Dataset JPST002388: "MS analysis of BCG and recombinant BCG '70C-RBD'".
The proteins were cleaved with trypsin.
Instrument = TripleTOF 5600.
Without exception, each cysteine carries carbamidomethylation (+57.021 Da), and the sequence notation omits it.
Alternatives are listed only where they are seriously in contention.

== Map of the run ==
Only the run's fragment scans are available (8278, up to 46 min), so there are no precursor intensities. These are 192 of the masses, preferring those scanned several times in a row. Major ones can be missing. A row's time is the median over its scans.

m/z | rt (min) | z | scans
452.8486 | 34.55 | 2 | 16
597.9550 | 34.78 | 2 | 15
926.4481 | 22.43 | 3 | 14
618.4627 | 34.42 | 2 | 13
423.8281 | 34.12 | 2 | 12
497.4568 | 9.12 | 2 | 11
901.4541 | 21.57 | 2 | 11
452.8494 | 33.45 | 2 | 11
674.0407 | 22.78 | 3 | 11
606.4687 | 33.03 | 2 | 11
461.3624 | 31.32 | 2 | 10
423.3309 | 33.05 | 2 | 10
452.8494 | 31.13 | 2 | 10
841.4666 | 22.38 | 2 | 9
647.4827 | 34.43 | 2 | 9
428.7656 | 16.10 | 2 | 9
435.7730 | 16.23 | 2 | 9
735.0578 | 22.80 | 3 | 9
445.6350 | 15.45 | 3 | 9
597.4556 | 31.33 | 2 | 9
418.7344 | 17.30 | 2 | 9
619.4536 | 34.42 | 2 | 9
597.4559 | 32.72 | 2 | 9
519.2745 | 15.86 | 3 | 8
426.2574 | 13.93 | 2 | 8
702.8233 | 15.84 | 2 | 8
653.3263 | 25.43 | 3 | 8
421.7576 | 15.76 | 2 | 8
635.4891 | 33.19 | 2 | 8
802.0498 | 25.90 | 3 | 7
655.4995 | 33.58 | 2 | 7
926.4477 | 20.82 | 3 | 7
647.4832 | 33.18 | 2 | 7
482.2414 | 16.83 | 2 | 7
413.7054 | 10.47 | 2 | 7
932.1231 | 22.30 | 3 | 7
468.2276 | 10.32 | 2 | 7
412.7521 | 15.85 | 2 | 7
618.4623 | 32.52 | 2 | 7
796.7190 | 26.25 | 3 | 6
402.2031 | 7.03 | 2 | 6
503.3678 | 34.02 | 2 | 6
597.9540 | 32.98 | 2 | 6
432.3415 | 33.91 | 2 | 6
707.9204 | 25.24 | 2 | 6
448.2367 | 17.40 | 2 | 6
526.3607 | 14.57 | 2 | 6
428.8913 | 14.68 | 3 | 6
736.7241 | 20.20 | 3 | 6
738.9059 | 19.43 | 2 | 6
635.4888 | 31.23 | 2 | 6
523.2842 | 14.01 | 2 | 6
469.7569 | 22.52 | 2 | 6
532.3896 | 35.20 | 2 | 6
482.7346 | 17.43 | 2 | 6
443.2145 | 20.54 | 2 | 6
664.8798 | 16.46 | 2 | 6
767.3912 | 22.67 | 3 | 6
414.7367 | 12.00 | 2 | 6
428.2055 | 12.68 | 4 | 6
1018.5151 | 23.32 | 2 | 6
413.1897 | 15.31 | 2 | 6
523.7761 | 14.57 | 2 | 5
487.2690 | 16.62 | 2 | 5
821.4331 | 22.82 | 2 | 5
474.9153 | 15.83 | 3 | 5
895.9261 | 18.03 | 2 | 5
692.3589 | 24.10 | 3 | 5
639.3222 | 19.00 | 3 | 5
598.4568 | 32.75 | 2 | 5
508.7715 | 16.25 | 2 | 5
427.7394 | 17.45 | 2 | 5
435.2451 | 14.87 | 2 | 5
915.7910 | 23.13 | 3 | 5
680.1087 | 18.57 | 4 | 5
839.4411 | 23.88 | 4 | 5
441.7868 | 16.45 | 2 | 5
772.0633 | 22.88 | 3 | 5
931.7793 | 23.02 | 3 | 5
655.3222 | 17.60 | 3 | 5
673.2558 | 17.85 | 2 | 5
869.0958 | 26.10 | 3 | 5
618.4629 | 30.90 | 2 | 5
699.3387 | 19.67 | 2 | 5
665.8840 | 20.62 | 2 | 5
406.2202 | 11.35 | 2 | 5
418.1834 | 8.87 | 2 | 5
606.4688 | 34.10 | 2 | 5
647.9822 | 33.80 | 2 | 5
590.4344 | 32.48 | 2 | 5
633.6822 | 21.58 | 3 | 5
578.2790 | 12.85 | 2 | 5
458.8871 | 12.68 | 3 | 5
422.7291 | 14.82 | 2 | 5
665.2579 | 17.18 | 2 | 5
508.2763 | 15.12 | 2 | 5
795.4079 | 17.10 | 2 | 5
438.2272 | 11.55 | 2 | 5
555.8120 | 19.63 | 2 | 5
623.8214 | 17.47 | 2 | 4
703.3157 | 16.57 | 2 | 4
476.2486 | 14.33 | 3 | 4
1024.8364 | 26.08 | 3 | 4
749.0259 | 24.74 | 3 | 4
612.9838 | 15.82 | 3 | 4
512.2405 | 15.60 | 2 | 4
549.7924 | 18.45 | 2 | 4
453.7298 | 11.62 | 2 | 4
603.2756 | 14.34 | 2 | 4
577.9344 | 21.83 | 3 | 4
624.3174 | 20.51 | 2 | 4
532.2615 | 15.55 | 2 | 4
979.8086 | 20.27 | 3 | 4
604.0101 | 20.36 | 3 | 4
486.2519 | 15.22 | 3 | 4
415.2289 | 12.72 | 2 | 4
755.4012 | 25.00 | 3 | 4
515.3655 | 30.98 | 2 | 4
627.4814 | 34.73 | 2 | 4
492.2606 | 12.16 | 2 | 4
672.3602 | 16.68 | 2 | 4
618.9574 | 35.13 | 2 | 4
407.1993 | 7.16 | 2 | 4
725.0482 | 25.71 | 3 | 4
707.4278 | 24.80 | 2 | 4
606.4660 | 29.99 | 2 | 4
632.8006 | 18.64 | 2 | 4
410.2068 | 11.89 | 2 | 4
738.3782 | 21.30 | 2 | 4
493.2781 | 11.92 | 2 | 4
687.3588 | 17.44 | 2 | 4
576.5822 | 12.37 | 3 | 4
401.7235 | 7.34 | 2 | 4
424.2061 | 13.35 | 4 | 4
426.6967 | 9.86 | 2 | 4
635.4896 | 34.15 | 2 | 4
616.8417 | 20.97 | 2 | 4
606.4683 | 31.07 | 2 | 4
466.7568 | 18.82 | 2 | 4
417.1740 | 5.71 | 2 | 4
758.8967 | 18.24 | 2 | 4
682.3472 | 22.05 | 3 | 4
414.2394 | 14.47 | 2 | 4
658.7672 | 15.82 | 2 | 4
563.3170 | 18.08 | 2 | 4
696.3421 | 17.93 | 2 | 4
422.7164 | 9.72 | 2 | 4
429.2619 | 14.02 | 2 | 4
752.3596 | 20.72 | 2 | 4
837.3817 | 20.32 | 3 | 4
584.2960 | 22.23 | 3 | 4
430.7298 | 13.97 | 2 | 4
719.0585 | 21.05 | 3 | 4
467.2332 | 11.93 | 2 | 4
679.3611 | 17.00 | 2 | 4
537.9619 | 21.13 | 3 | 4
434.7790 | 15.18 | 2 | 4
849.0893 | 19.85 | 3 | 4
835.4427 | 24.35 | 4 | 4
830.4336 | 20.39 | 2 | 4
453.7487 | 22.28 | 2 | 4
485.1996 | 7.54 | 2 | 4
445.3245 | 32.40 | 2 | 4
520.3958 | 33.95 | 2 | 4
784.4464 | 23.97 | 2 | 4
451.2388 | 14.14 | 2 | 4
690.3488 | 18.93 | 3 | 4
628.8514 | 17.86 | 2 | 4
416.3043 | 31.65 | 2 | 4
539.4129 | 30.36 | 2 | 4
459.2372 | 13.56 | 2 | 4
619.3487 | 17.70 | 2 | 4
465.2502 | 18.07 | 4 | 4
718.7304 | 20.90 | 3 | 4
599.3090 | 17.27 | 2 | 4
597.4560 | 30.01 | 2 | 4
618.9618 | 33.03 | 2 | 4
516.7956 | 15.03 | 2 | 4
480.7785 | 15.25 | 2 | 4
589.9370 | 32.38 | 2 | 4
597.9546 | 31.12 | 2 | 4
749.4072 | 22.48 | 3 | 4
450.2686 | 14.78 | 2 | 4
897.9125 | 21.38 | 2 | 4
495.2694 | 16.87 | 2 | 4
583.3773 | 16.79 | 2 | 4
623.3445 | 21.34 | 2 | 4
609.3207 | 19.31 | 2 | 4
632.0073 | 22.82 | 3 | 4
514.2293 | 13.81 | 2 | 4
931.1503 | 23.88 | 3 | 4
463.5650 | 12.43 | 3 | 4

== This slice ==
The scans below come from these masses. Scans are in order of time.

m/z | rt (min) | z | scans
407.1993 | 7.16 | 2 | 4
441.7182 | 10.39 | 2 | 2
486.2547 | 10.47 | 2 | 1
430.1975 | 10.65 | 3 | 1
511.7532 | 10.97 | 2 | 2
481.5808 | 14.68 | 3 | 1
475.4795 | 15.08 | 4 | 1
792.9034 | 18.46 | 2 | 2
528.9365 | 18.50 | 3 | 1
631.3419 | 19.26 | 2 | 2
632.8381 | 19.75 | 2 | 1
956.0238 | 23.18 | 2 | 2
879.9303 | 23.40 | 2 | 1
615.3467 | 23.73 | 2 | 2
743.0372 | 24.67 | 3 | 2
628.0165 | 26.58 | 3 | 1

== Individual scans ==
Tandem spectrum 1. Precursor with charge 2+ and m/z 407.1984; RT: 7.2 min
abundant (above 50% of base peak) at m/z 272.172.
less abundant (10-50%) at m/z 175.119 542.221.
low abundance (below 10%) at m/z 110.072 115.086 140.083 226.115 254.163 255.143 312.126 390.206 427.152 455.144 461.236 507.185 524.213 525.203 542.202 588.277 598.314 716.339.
Annotation:
* 175.119 = y1+ +R
* 272.172 = y2+ +P
* 588.277 = y6+
* 716.339 = y7+ +Q
* 226.115 = b2+ +PQ
* 542.221 = b6+
* 254.163 = y2-H2O+
* 524.213 = b6-H2O+
* 525.203 = b6-NH3+
* 255.143 = a3+
Peptide call: PQGGSDPR
Posterior probability: 0.99

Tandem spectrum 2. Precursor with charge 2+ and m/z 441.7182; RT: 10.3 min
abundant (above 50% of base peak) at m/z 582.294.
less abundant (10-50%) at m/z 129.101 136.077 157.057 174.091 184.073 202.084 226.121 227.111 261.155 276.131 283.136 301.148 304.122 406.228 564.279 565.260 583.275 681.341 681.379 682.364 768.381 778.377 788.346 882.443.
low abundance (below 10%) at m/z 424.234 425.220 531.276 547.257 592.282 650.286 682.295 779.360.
Annotation:
* 261.155 = y2+ +NK
* 424.234 = y3+ +Y
* 582.294 = y5+ +GT
* 681.341 = y6+ +V
* 768.381 = y7+ +S
* 202.084 = b2+ +NS
* 301.148 = b3+ +V
* 129.101 = y1-H2O+
* 564.279 = y5-H2O+
* 565.260 = y5-NH3+
* 184.073 = b2-H2O+
* 283.136 = b3-H2O+
* 174.091 = a2+
* 136.077 = imm(Y)
Peptide call: NSVGTYNK
Posterior probability: 0.99

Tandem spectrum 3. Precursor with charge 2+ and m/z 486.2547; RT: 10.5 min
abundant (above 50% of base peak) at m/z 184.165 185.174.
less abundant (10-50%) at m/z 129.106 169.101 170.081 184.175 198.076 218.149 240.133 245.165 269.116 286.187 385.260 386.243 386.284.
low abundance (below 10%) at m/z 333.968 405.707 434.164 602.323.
Annotation: none made
Peptide call: unidentified

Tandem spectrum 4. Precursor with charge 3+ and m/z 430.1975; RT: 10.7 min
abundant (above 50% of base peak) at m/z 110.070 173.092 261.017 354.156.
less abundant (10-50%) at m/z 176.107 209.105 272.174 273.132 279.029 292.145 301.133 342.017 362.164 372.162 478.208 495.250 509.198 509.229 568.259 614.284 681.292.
Annotation: none made
Peptide call: no confident match

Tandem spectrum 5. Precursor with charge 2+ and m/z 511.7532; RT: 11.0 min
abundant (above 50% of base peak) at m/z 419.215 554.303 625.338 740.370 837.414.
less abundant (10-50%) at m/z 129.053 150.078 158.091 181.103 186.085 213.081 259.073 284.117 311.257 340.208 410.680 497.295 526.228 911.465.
Annotation:
* 497.295 = y4+
* 554.303 = y5+ +G
* 625.338 = y6+ +A
* 740.370 = y7+ +D
* 837.414 = y8+ +P
* 419.215 = y8++
* 186.085 = b2+ +NA
* 526.228 = b6+
* 158.091 = a2+
Peptide call: NAPDAGPPQR
Posterior probability: 0.99

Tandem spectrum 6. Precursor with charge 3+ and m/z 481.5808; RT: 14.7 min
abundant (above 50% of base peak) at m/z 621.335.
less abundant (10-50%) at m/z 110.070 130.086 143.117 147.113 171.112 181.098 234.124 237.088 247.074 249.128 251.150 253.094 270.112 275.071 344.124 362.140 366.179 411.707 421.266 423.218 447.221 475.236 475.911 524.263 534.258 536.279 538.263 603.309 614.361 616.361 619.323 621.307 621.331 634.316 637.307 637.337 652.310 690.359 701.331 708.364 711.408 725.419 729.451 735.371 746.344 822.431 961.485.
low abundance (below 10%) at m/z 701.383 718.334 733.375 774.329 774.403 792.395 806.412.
Annotation:
* 147.113 = y1+ +K
* 423.218 = y3+ +M[+31.9898]L
* 524.263 = y4+ +T
* 621.331 = y5+ +P
* 735.371 = y6+ +N
* 806.412 = y7+ +A
* 171.112 = b2+ +AV
* 421.266 = b4+ +LH
* 536.279 = b5+ +D
* 637.337 = b6+ +T
* 708.364 = b7+ +A
* 822.431 = b8+ +N
* 411.707 = b8++
* 130.086 = y1-NH3+
* 603.309 = y5-H2O+
* 718.334 = y6-NH3+
* 619.323 = b6-H2O+
* 690.359 = b7-H2O+
* 143.117 = a2+
* 475.911 = prec-NH3+++
* 344.124 = PTM[+31.9898]-H2O internal
* 362.140 = PTM[+31.9898] internal
* 366.179 = LHD internal
* 110.070 = imm(H)
Peptide call: AVLHDTANPTM[+31.9898]LK
Posterior probability: 0.85
Not ruled out: none of these (0.15)

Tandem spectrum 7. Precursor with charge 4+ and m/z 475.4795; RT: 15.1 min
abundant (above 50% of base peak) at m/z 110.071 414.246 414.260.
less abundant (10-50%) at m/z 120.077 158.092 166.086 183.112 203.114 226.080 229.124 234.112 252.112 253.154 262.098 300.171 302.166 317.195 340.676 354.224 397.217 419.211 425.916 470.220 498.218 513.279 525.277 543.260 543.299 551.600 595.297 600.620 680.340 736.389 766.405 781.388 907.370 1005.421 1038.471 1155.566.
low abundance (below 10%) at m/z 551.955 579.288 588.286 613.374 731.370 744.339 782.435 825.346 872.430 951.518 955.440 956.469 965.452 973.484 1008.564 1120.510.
Annotation:
* 317.195 = y3+ +AAR
* 414.246 = y4+ +P
* 543.299 = y5+ +E
* 680.340 = y6+ +H
* 340.676 = y6++
* 781.388 = y7+ +T
* 951.518 = y9+ +GL
* 1155.566 = y11+ +FG
* 551.600 = y15+++
* 600.620 = y16+++ +M[+15.9949]
* 498.218 = b4+
* 744.339 = b6+ +VM[+15.9949]
* 1005.421 = b9+ +FGG
* 158.092 = y1-NH3+
* 229.124 = y2-NH3+
* 300.171 = y3-NH3+
* 397.217 = y4-NH3+
* 525.277 = y5-H2O+
* 183.112 = b2-CH4SO+
* 579.288 = b5-H2O+
* 470.220 = a4+
* 252.112 = NH internal
* 110.071 = imm(H)
Peptide call: VM[+15.9949]NHVM[+15.9949]FGGLTHEPAAR
Posterior probability: 0.99

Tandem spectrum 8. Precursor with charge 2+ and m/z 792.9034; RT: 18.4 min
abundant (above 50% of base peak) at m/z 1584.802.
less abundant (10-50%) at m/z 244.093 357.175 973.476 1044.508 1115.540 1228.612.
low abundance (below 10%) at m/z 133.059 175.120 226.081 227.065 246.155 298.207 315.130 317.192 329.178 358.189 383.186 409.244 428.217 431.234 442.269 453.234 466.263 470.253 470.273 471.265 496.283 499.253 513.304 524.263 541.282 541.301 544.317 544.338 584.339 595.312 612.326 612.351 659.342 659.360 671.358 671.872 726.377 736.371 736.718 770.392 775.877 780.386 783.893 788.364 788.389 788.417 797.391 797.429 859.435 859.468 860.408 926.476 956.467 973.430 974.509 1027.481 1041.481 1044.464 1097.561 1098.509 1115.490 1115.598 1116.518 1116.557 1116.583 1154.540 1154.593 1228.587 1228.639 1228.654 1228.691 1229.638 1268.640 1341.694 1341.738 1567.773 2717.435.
Annotation:
* 175.120 = y1+ +R
* 246.155 = y2+ +A
* 317.192 = y3+ +A
* 431.234 = y4+ +N
* 544.317 = y5+ +L
* 659.342 = y6+ +D
* 788.389 = y7+ +E
* 859.435 = y8+ +A
* 973.476 = y9+ +N
* 1044.508 = y10+ +A
* 1115.540 = y11+ +A
* 1228.639 = y12+ +L
* 1341.694 = y13+ +I
* 671.358 = y13++
* 244.093 = b2+ +DQ
* 357.175 = b3+ +I
* 470.253 = b4+ +L
* 541.301 = b5+ +A
* 612.326 = b6+ +A
* 726.377 = b7+ +N
* 797.429 = b8+ +A
* 926.476 = b9+ +E
* 1041.481 = b10+ +D
* 1154.593 = b11+ +L
* 1268.640 = b12+ +N
* 770.392 = y7-H2O+
* 956.467 = y9-NH3+
* 1027.481 = y10-NH3+
* 1097.561 = y11-H2O+
* 1098.509 = y11-NH3+
* 226.081 = b2-H2O+
* 227.065 = b2-NH3+
* 453.234 = b4-NH3+
* 524.263 = b5-NH3+
* 595.312 = b6-NH3+
* 780.386 = b8-NH3+
* 329.178 = a3+
* 442.269 = a4+
* 513.304 = a5+
* 584.339 = a6+
* 783.893 = prec-H2O++
* 1584.802 = prec+
* 298.207 = ILA internal
* 315.130 = NAE internal
* 1116.557 = y11+ iso1
Peptide call: DQILAANAEDLNAAR
Posterior probability: 0.99

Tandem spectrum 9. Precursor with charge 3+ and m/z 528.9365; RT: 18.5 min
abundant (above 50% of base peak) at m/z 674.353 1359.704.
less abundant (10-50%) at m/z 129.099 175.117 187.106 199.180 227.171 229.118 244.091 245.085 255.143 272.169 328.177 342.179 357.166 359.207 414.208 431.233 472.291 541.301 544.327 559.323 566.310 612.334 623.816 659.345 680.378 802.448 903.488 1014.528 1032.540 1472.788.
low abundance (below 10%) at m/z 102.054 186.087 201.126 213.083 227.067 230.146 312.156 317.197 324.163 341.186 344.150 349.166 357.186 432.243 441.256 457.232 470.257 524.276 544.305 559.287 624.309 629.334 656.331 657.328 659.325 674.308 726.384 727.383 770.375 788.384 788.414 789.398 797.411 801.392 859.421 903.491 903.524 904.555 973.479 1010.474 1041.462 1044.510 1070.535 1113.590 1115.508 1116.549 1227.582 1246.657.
Same neutral mass as scan 8, at another charge and at about the same time. Recurring here: that scan's y3+, y4+, y5+, y6+, y7+, y8+, y9+ and y10+.
Annotation:
* 175.117 = y1+ +R
* 317.197 = y3+ +AA
* 431.233 = y4+ +N
* 544.327 = y5+ +L
* 659.345 = y6+ +D
* 788.384 = y7+ +E
* 859.421 = y8+ +A
* 973.479 = y9+ +N
* 1044.510 = y10+ +A
* 1115.508 = y11+ +A
* 244.091 = b2+ +DQ
* 357.186 = b3+ +I
* 470.257 = b4+ +L
* 541.301 = b5+ +A
* 612.334 = b6+ +A
* 726.384 = b7+ +N
* 797.411 = b8+ +A
* 1041.462 = b10+ +ED
* 414.208 = y4-NH3+
* 770.375 = y7-H2O+
* 227.067 = b2-NH3+
* 524.276 = b5-NH3+
* 102.054 = imm(E)
* 432.243 = y4+ iso1
Peptide call: DQILAANAEDLNAAR
Posterior probability: 0.99

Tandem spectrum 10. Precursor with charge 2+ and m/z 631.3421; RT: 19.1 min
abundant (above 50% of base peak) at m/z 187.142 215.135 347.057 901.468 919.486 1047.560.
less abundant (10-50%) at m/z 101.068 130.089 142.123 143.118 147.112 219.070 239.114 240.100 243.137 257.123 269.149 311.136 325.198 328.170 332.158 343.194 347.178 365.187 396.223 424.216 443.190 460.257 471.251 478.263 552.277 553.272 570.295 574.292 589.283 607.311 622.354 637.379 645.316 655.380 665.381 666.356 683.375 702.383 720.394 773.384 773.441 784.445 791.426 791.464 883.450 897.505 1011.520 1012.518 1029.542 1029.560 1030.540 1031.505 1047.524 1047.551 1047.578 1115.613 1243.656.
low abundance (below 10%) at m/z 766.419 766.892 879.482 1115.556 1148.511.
Annotation:
* 147.112 = y1+ +K
* 365.187 = y2+ +W[+31.9898]
* 478.263 = y3+ +L
* 607.311 = y4+ +E
* 720.394 = y5+ +I
* 791.426 = y6+ +A
* 396.223 = y6++
* 919.486 = y7+ +Q
* 460.257 = y7++
* 1047.551 = y8+ +Q
* 215.135 = b2+ +TI
* 343.194 = b3+ +Q
* 471.251 = b4+ +Q
* 655.380 = b6+ +AI
* 784.445 = b7+ +E
* 897.505 = b8+ +L
* 1115.556 = b9+ +W[+31.9898]
* 130.089 = y1-NH3+
* 347.178 = y2-H2O+
* 589.283 = y4-H2O+
* 702.383 = y5-H2O+
* 773.441 = y6-H2O+
* 901.468 = y7-H2O+
* 1029.542 = y8-H2O+
* 1030.540 = y8-NH3+
* 325.198 = b3-H2O+
* 637.379 = b6-H2O+
* 766.419 = b7-H2O+
* 879.482 = b8-H2O+
* 187.142 = a2+
* 622.354 = prec-H2O++
* 243.137 = IE internal
* 257.123 = QQ internal
* 332.158 = LW[+31.9898] internal
* 574.292 = IELW[+31.9898] internal
* 101.068 = imm(Q)
Peptide call: TIQQAIELW[+31.9898]K
Posterior probability: 0.90

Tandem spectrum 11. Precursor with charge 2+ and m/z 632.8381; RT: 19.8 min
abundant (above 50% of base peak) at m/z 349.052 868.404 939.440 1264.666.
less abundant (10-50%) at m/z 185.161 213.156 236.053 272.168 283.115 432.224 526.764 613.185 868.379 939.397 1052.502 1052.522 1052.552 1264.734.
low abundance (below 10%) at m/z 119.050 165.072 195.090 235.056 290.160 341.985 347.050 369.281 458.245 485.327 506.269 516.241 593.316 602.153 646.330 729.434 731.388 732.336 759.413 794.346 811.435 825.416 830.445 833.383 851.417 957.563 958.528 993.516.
Annotation: none made
Peptide call: no reliable match

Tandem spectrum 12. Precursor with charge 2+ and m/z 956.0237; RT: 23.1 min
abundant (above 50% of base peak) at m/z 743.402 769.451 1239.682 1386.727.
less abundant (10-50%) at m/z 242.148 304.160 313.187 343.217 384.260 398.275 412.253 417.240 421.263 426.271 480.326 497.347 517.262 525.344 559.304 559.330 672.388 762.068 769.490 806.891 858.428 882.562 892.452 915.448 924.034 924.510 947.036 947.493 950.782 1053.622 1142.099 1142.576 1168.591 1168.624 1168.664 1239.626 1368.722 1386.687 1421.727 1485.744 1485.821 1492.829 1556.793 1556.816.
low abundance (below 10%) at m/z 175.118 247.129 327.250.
Annotation:
* 175.118 = y1+ +R
* 304.160 = y2+ +E
* 417.240 = y3+ +I
* 559.330 = y5+ +AA
* 769.451 = y7+ +PI
* 882.562 = y8+ +L
* 1053.622 = y10+ +GN
* 1168.624 = y11+ +D
* 1239.682 = y12+ +A
* 1386.687 = y13+ +M[+15.9949]
* 1485.744 = y14+ +V
* 1556.816 = y15+ +A
* 242.148 = b3+ +LGA
* 426.271 = b5+ +IA
* 525.344 = b6+ +V
* 672.388 = b7+ +M[+15.9949]
* 743.402 = b8+ +A
* 858.428 = b9+ +D
* 915.448 = b10+ +G
* 1142.576 = b12+ +NL
* 1239.626 = b13+ +P
* 1368.722 = y13-H2O+
* 398.275 = a5+
* 497.347 = a6+
* 947.036 = prec-H2O++
* 947.493 = prec-NH3++
* 313.187 = GAIA internal
Peptide call: LGAIAVM[+15.9949]ADGNLPIAAIER
Posterior probability: 0.99

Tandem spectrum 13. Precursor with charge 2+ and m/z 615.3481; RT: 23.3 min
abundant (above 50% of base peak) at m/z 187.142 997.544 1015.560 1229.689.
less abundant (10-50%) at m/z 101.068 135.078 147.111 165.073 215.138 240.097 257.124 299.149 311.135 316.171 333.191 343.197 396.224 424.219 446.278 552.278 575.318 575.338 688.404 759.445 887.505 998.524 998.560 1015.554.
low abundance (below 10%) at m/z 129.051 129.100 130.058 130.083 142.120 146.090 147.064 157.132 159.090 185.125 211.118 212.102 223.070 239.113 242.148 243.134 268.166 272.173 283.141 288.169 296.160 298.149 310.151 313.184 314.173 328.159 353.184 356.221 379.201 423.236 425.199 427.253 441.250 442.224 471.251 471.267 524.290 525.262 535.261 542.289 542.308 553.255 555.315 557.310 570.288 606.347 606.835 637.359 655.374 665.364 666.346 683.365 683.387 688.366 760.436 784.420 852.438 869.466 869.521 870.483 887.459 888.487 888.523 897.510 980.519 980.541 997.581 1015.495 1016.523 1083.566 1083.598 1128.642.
Relative to scan 10, this peptide measures about 31.99 Da lighter. Shared peaks include that scan's b2+, b3+, b4+, b6+, b8+ and y1+. Moved by the same mass: scan 10's y2+ to 333.191, y3+ to 446.278, y4+ to 575.318, y5+ to 688.404, y6+ to 759.445.
Annotation:
* 147.111 = y1+ +K
* 333.191 = y2+ +W
* 446.278 = y3+ +L
* 575.318 = y4+ +E
* 688.404 = y5+ +I
* 759.445 = y6+ +A
* 887.505 = y7+ +Q
* 1015.560 = y8+ +Q
* 1128.642 = y9+ +I
* 215.138 = b2+ +TI
* 343.197 = b3+ +Q
* 471.251 = b4+ +Q
* 542.289 = b5+ +A
* 655.374 = b6+ +I
* 784.420 = b7+ +E
* 897.510 = b8+ +L
* 1083.598 = b9+ +W
* 129.100 = y1-H2O+
* 130.083 = y1-NH3+
* 316.171 = y2-NH3+
* 557.310 = y4-H2O+
* 869.466 = y7-H2O+
* 870.483 = y7-NH3+
* 997.544 = y8-H2O+
* 998.524 = y8-NH3+
* 524.290 = b5-H2O+
* 525.262 = b5-NH3+
* 637.359 = b6-H2O+
* 187.142 = a2+
* 869.521 = a8+
* 606.347 = prec-H2O++
* 606.835 = prec-NH3++
* 1229.689 = prec+
* 157.132 = AI-CO internal
* 185.125 = AI internal
* 242.148 = IQ internal
* 243.134 = IE internal
* 257.124 = QQ internal
* 296.160 = AIE-H2O internal
* 313.184 = QAI internal
* 314.173 = AIE internal
* 328.159 = QQA internal
* 356.221 = IEL internal
* 427.253 = AIEL internal
* 441.250 = IQQA internal
* 442.224 = QAIE internal
* 101.068 = imm(Q)
* 159.090 = imm(W)
* 760.436 = y6+ iso1
* 888.523 = y7+ iso1
* 998.560 = y8-H2O+ iso1
Peptide call: TIQQAIELWK
Posterior probability: 0.99

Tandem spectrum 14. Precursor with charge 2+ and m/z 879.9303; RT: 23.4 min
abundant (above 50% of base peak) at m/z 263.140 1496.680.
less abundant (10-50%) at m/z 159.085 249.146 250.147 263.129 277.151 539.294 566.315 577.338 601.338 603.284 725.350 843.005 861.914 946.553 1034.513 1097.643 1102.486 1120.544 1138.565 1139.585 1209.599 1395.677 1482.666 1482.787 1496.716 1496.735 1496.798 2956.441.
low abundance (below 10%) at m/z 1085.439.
Annotation:
* 263.140 = y2+ +PF
* 725.350 = y6+
* 1138.565 = y9+ +QER
* 1209.599 = y10+ +A
* 1482.666 = y12+ +SW
* 277.151 = b2+ +LY
* 1034.513 = b8+
* 1395.677 = b11+ +PYT
* 1496.716 = b12+ +T
* 1120.544 = y9-H2O+
* 603.284 = b5-H2O+
* 1139.585 = y9+ iso1
Peptide call: LYSWAQERPYTTPF
Posterior probability: 0.90

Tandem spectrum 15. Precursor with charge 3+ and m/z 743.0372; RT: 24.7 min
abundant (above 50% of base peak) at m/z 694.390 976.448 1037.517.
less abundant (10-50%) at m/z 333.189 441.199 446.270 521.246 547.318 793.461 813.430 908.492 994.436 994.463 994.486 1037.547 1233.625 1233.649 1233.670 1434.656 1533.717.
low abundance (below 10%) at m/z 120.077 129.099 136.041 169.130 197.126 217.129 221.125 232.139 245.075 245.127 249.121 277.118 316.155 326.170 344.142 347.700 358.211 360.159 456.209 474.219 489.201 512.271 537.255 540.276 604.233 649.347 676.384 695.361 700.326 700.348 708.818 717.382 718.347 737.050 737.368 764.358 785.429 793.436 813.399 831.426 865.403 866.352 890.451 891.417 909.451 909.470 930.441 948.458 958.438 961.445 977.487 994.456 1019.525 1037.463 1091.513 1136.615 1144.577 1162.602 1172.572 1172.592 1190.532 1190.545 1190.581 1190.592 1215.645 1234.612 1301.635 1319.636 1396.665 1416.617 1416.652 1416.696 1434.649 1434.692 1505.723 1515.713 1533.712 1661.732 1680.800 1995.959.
Annotation: none made
Peptide call: not identified

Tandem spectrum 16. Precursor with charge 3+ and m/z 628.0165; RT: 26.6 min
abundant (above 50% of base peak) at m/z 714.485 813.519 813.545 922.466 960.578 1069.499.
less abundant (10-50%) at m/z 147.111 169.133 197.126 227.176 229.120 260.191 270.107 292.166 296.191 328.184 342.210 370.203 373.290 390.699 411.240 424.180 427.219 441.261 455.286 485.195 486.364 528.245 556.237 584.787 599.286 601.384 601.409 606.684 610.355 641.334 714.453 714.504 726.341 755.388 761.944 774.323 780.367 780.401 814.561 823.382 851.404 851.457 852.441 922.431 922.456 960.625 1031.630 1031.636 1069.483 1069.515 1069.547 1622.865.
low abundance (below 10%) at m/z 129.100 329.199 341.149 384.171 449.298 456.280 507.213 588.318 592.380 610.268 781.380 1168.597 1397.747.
Annotation:
* 147.111 = y1+ +K
* 260.191 = y2+ +L
* 373.290 = y3+ +L
* 486.364 = y4+ +L
* 601.384 = y5+ +D
* 714.485 = y6+ +I
* 813.545 = y7+ +V
* 960.578 = y8+ +M[+15.9949]
* 1031.630 = y9+ +A
* 197.126 = b2+ +VP
* 296.191 = b3+ +V
* 780.401 = b9+
* 851.404 = b10+ +A
* 922.466 = b11+ +A
* 1069.499 = b12+ +M[+15.9949]
* 1168.597 = b13+ +V
* 1622.865 = b17+
* 129.100 = y1-H2O+
* 169.133 = a2+
* 606.684 = prec-CH4SO+++
* 227.176 = LL internal
* 229.120 = ID internal
* 270.107 = PGD internal
* 328.184 = VID internal
* 455.286 = IDLL internal
* 485.195 = PGDTGG internal
* 814.561 = y7+ iso1
Peptide call: VPVPGDTGGAAM[+15.9949]VIDLLLK
Posterior probability: 0.99

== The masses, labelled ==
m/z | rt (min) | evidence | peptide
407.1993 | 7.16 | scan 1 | PQGGSDPR
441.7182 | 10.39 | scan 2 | NSVGTYNK
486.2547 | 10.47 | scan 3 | no label
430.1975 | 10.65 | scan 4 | no label
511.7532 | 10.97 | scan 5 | NAPDAGPPQR
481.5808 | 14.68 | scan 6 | AVLHDTANPTM[+31.9898]LK
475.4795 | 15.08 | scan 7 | VM[+15.9949]NHVM[+15.9949]FGGLTHEPAAR
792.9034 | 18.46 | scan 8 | DQILAANAEDLNAAR
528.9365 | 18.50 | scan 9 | DQILAANAEDLNAAR
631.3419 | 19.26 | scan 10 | TIQQAIELW[+31.9898]K
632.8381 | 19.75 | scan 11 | no label
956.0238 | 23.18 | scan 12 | LGAIAVM[+15.9949]ADGNLPIAAIER
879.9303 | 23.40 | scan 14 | LYSWAQERPYTTPF
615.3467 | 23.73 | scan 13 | TIQQAIELWK
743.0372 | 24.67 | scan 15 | no label
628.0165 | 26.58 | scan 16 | VPVPGDTGGAAM[+15.9949]VIDLLLK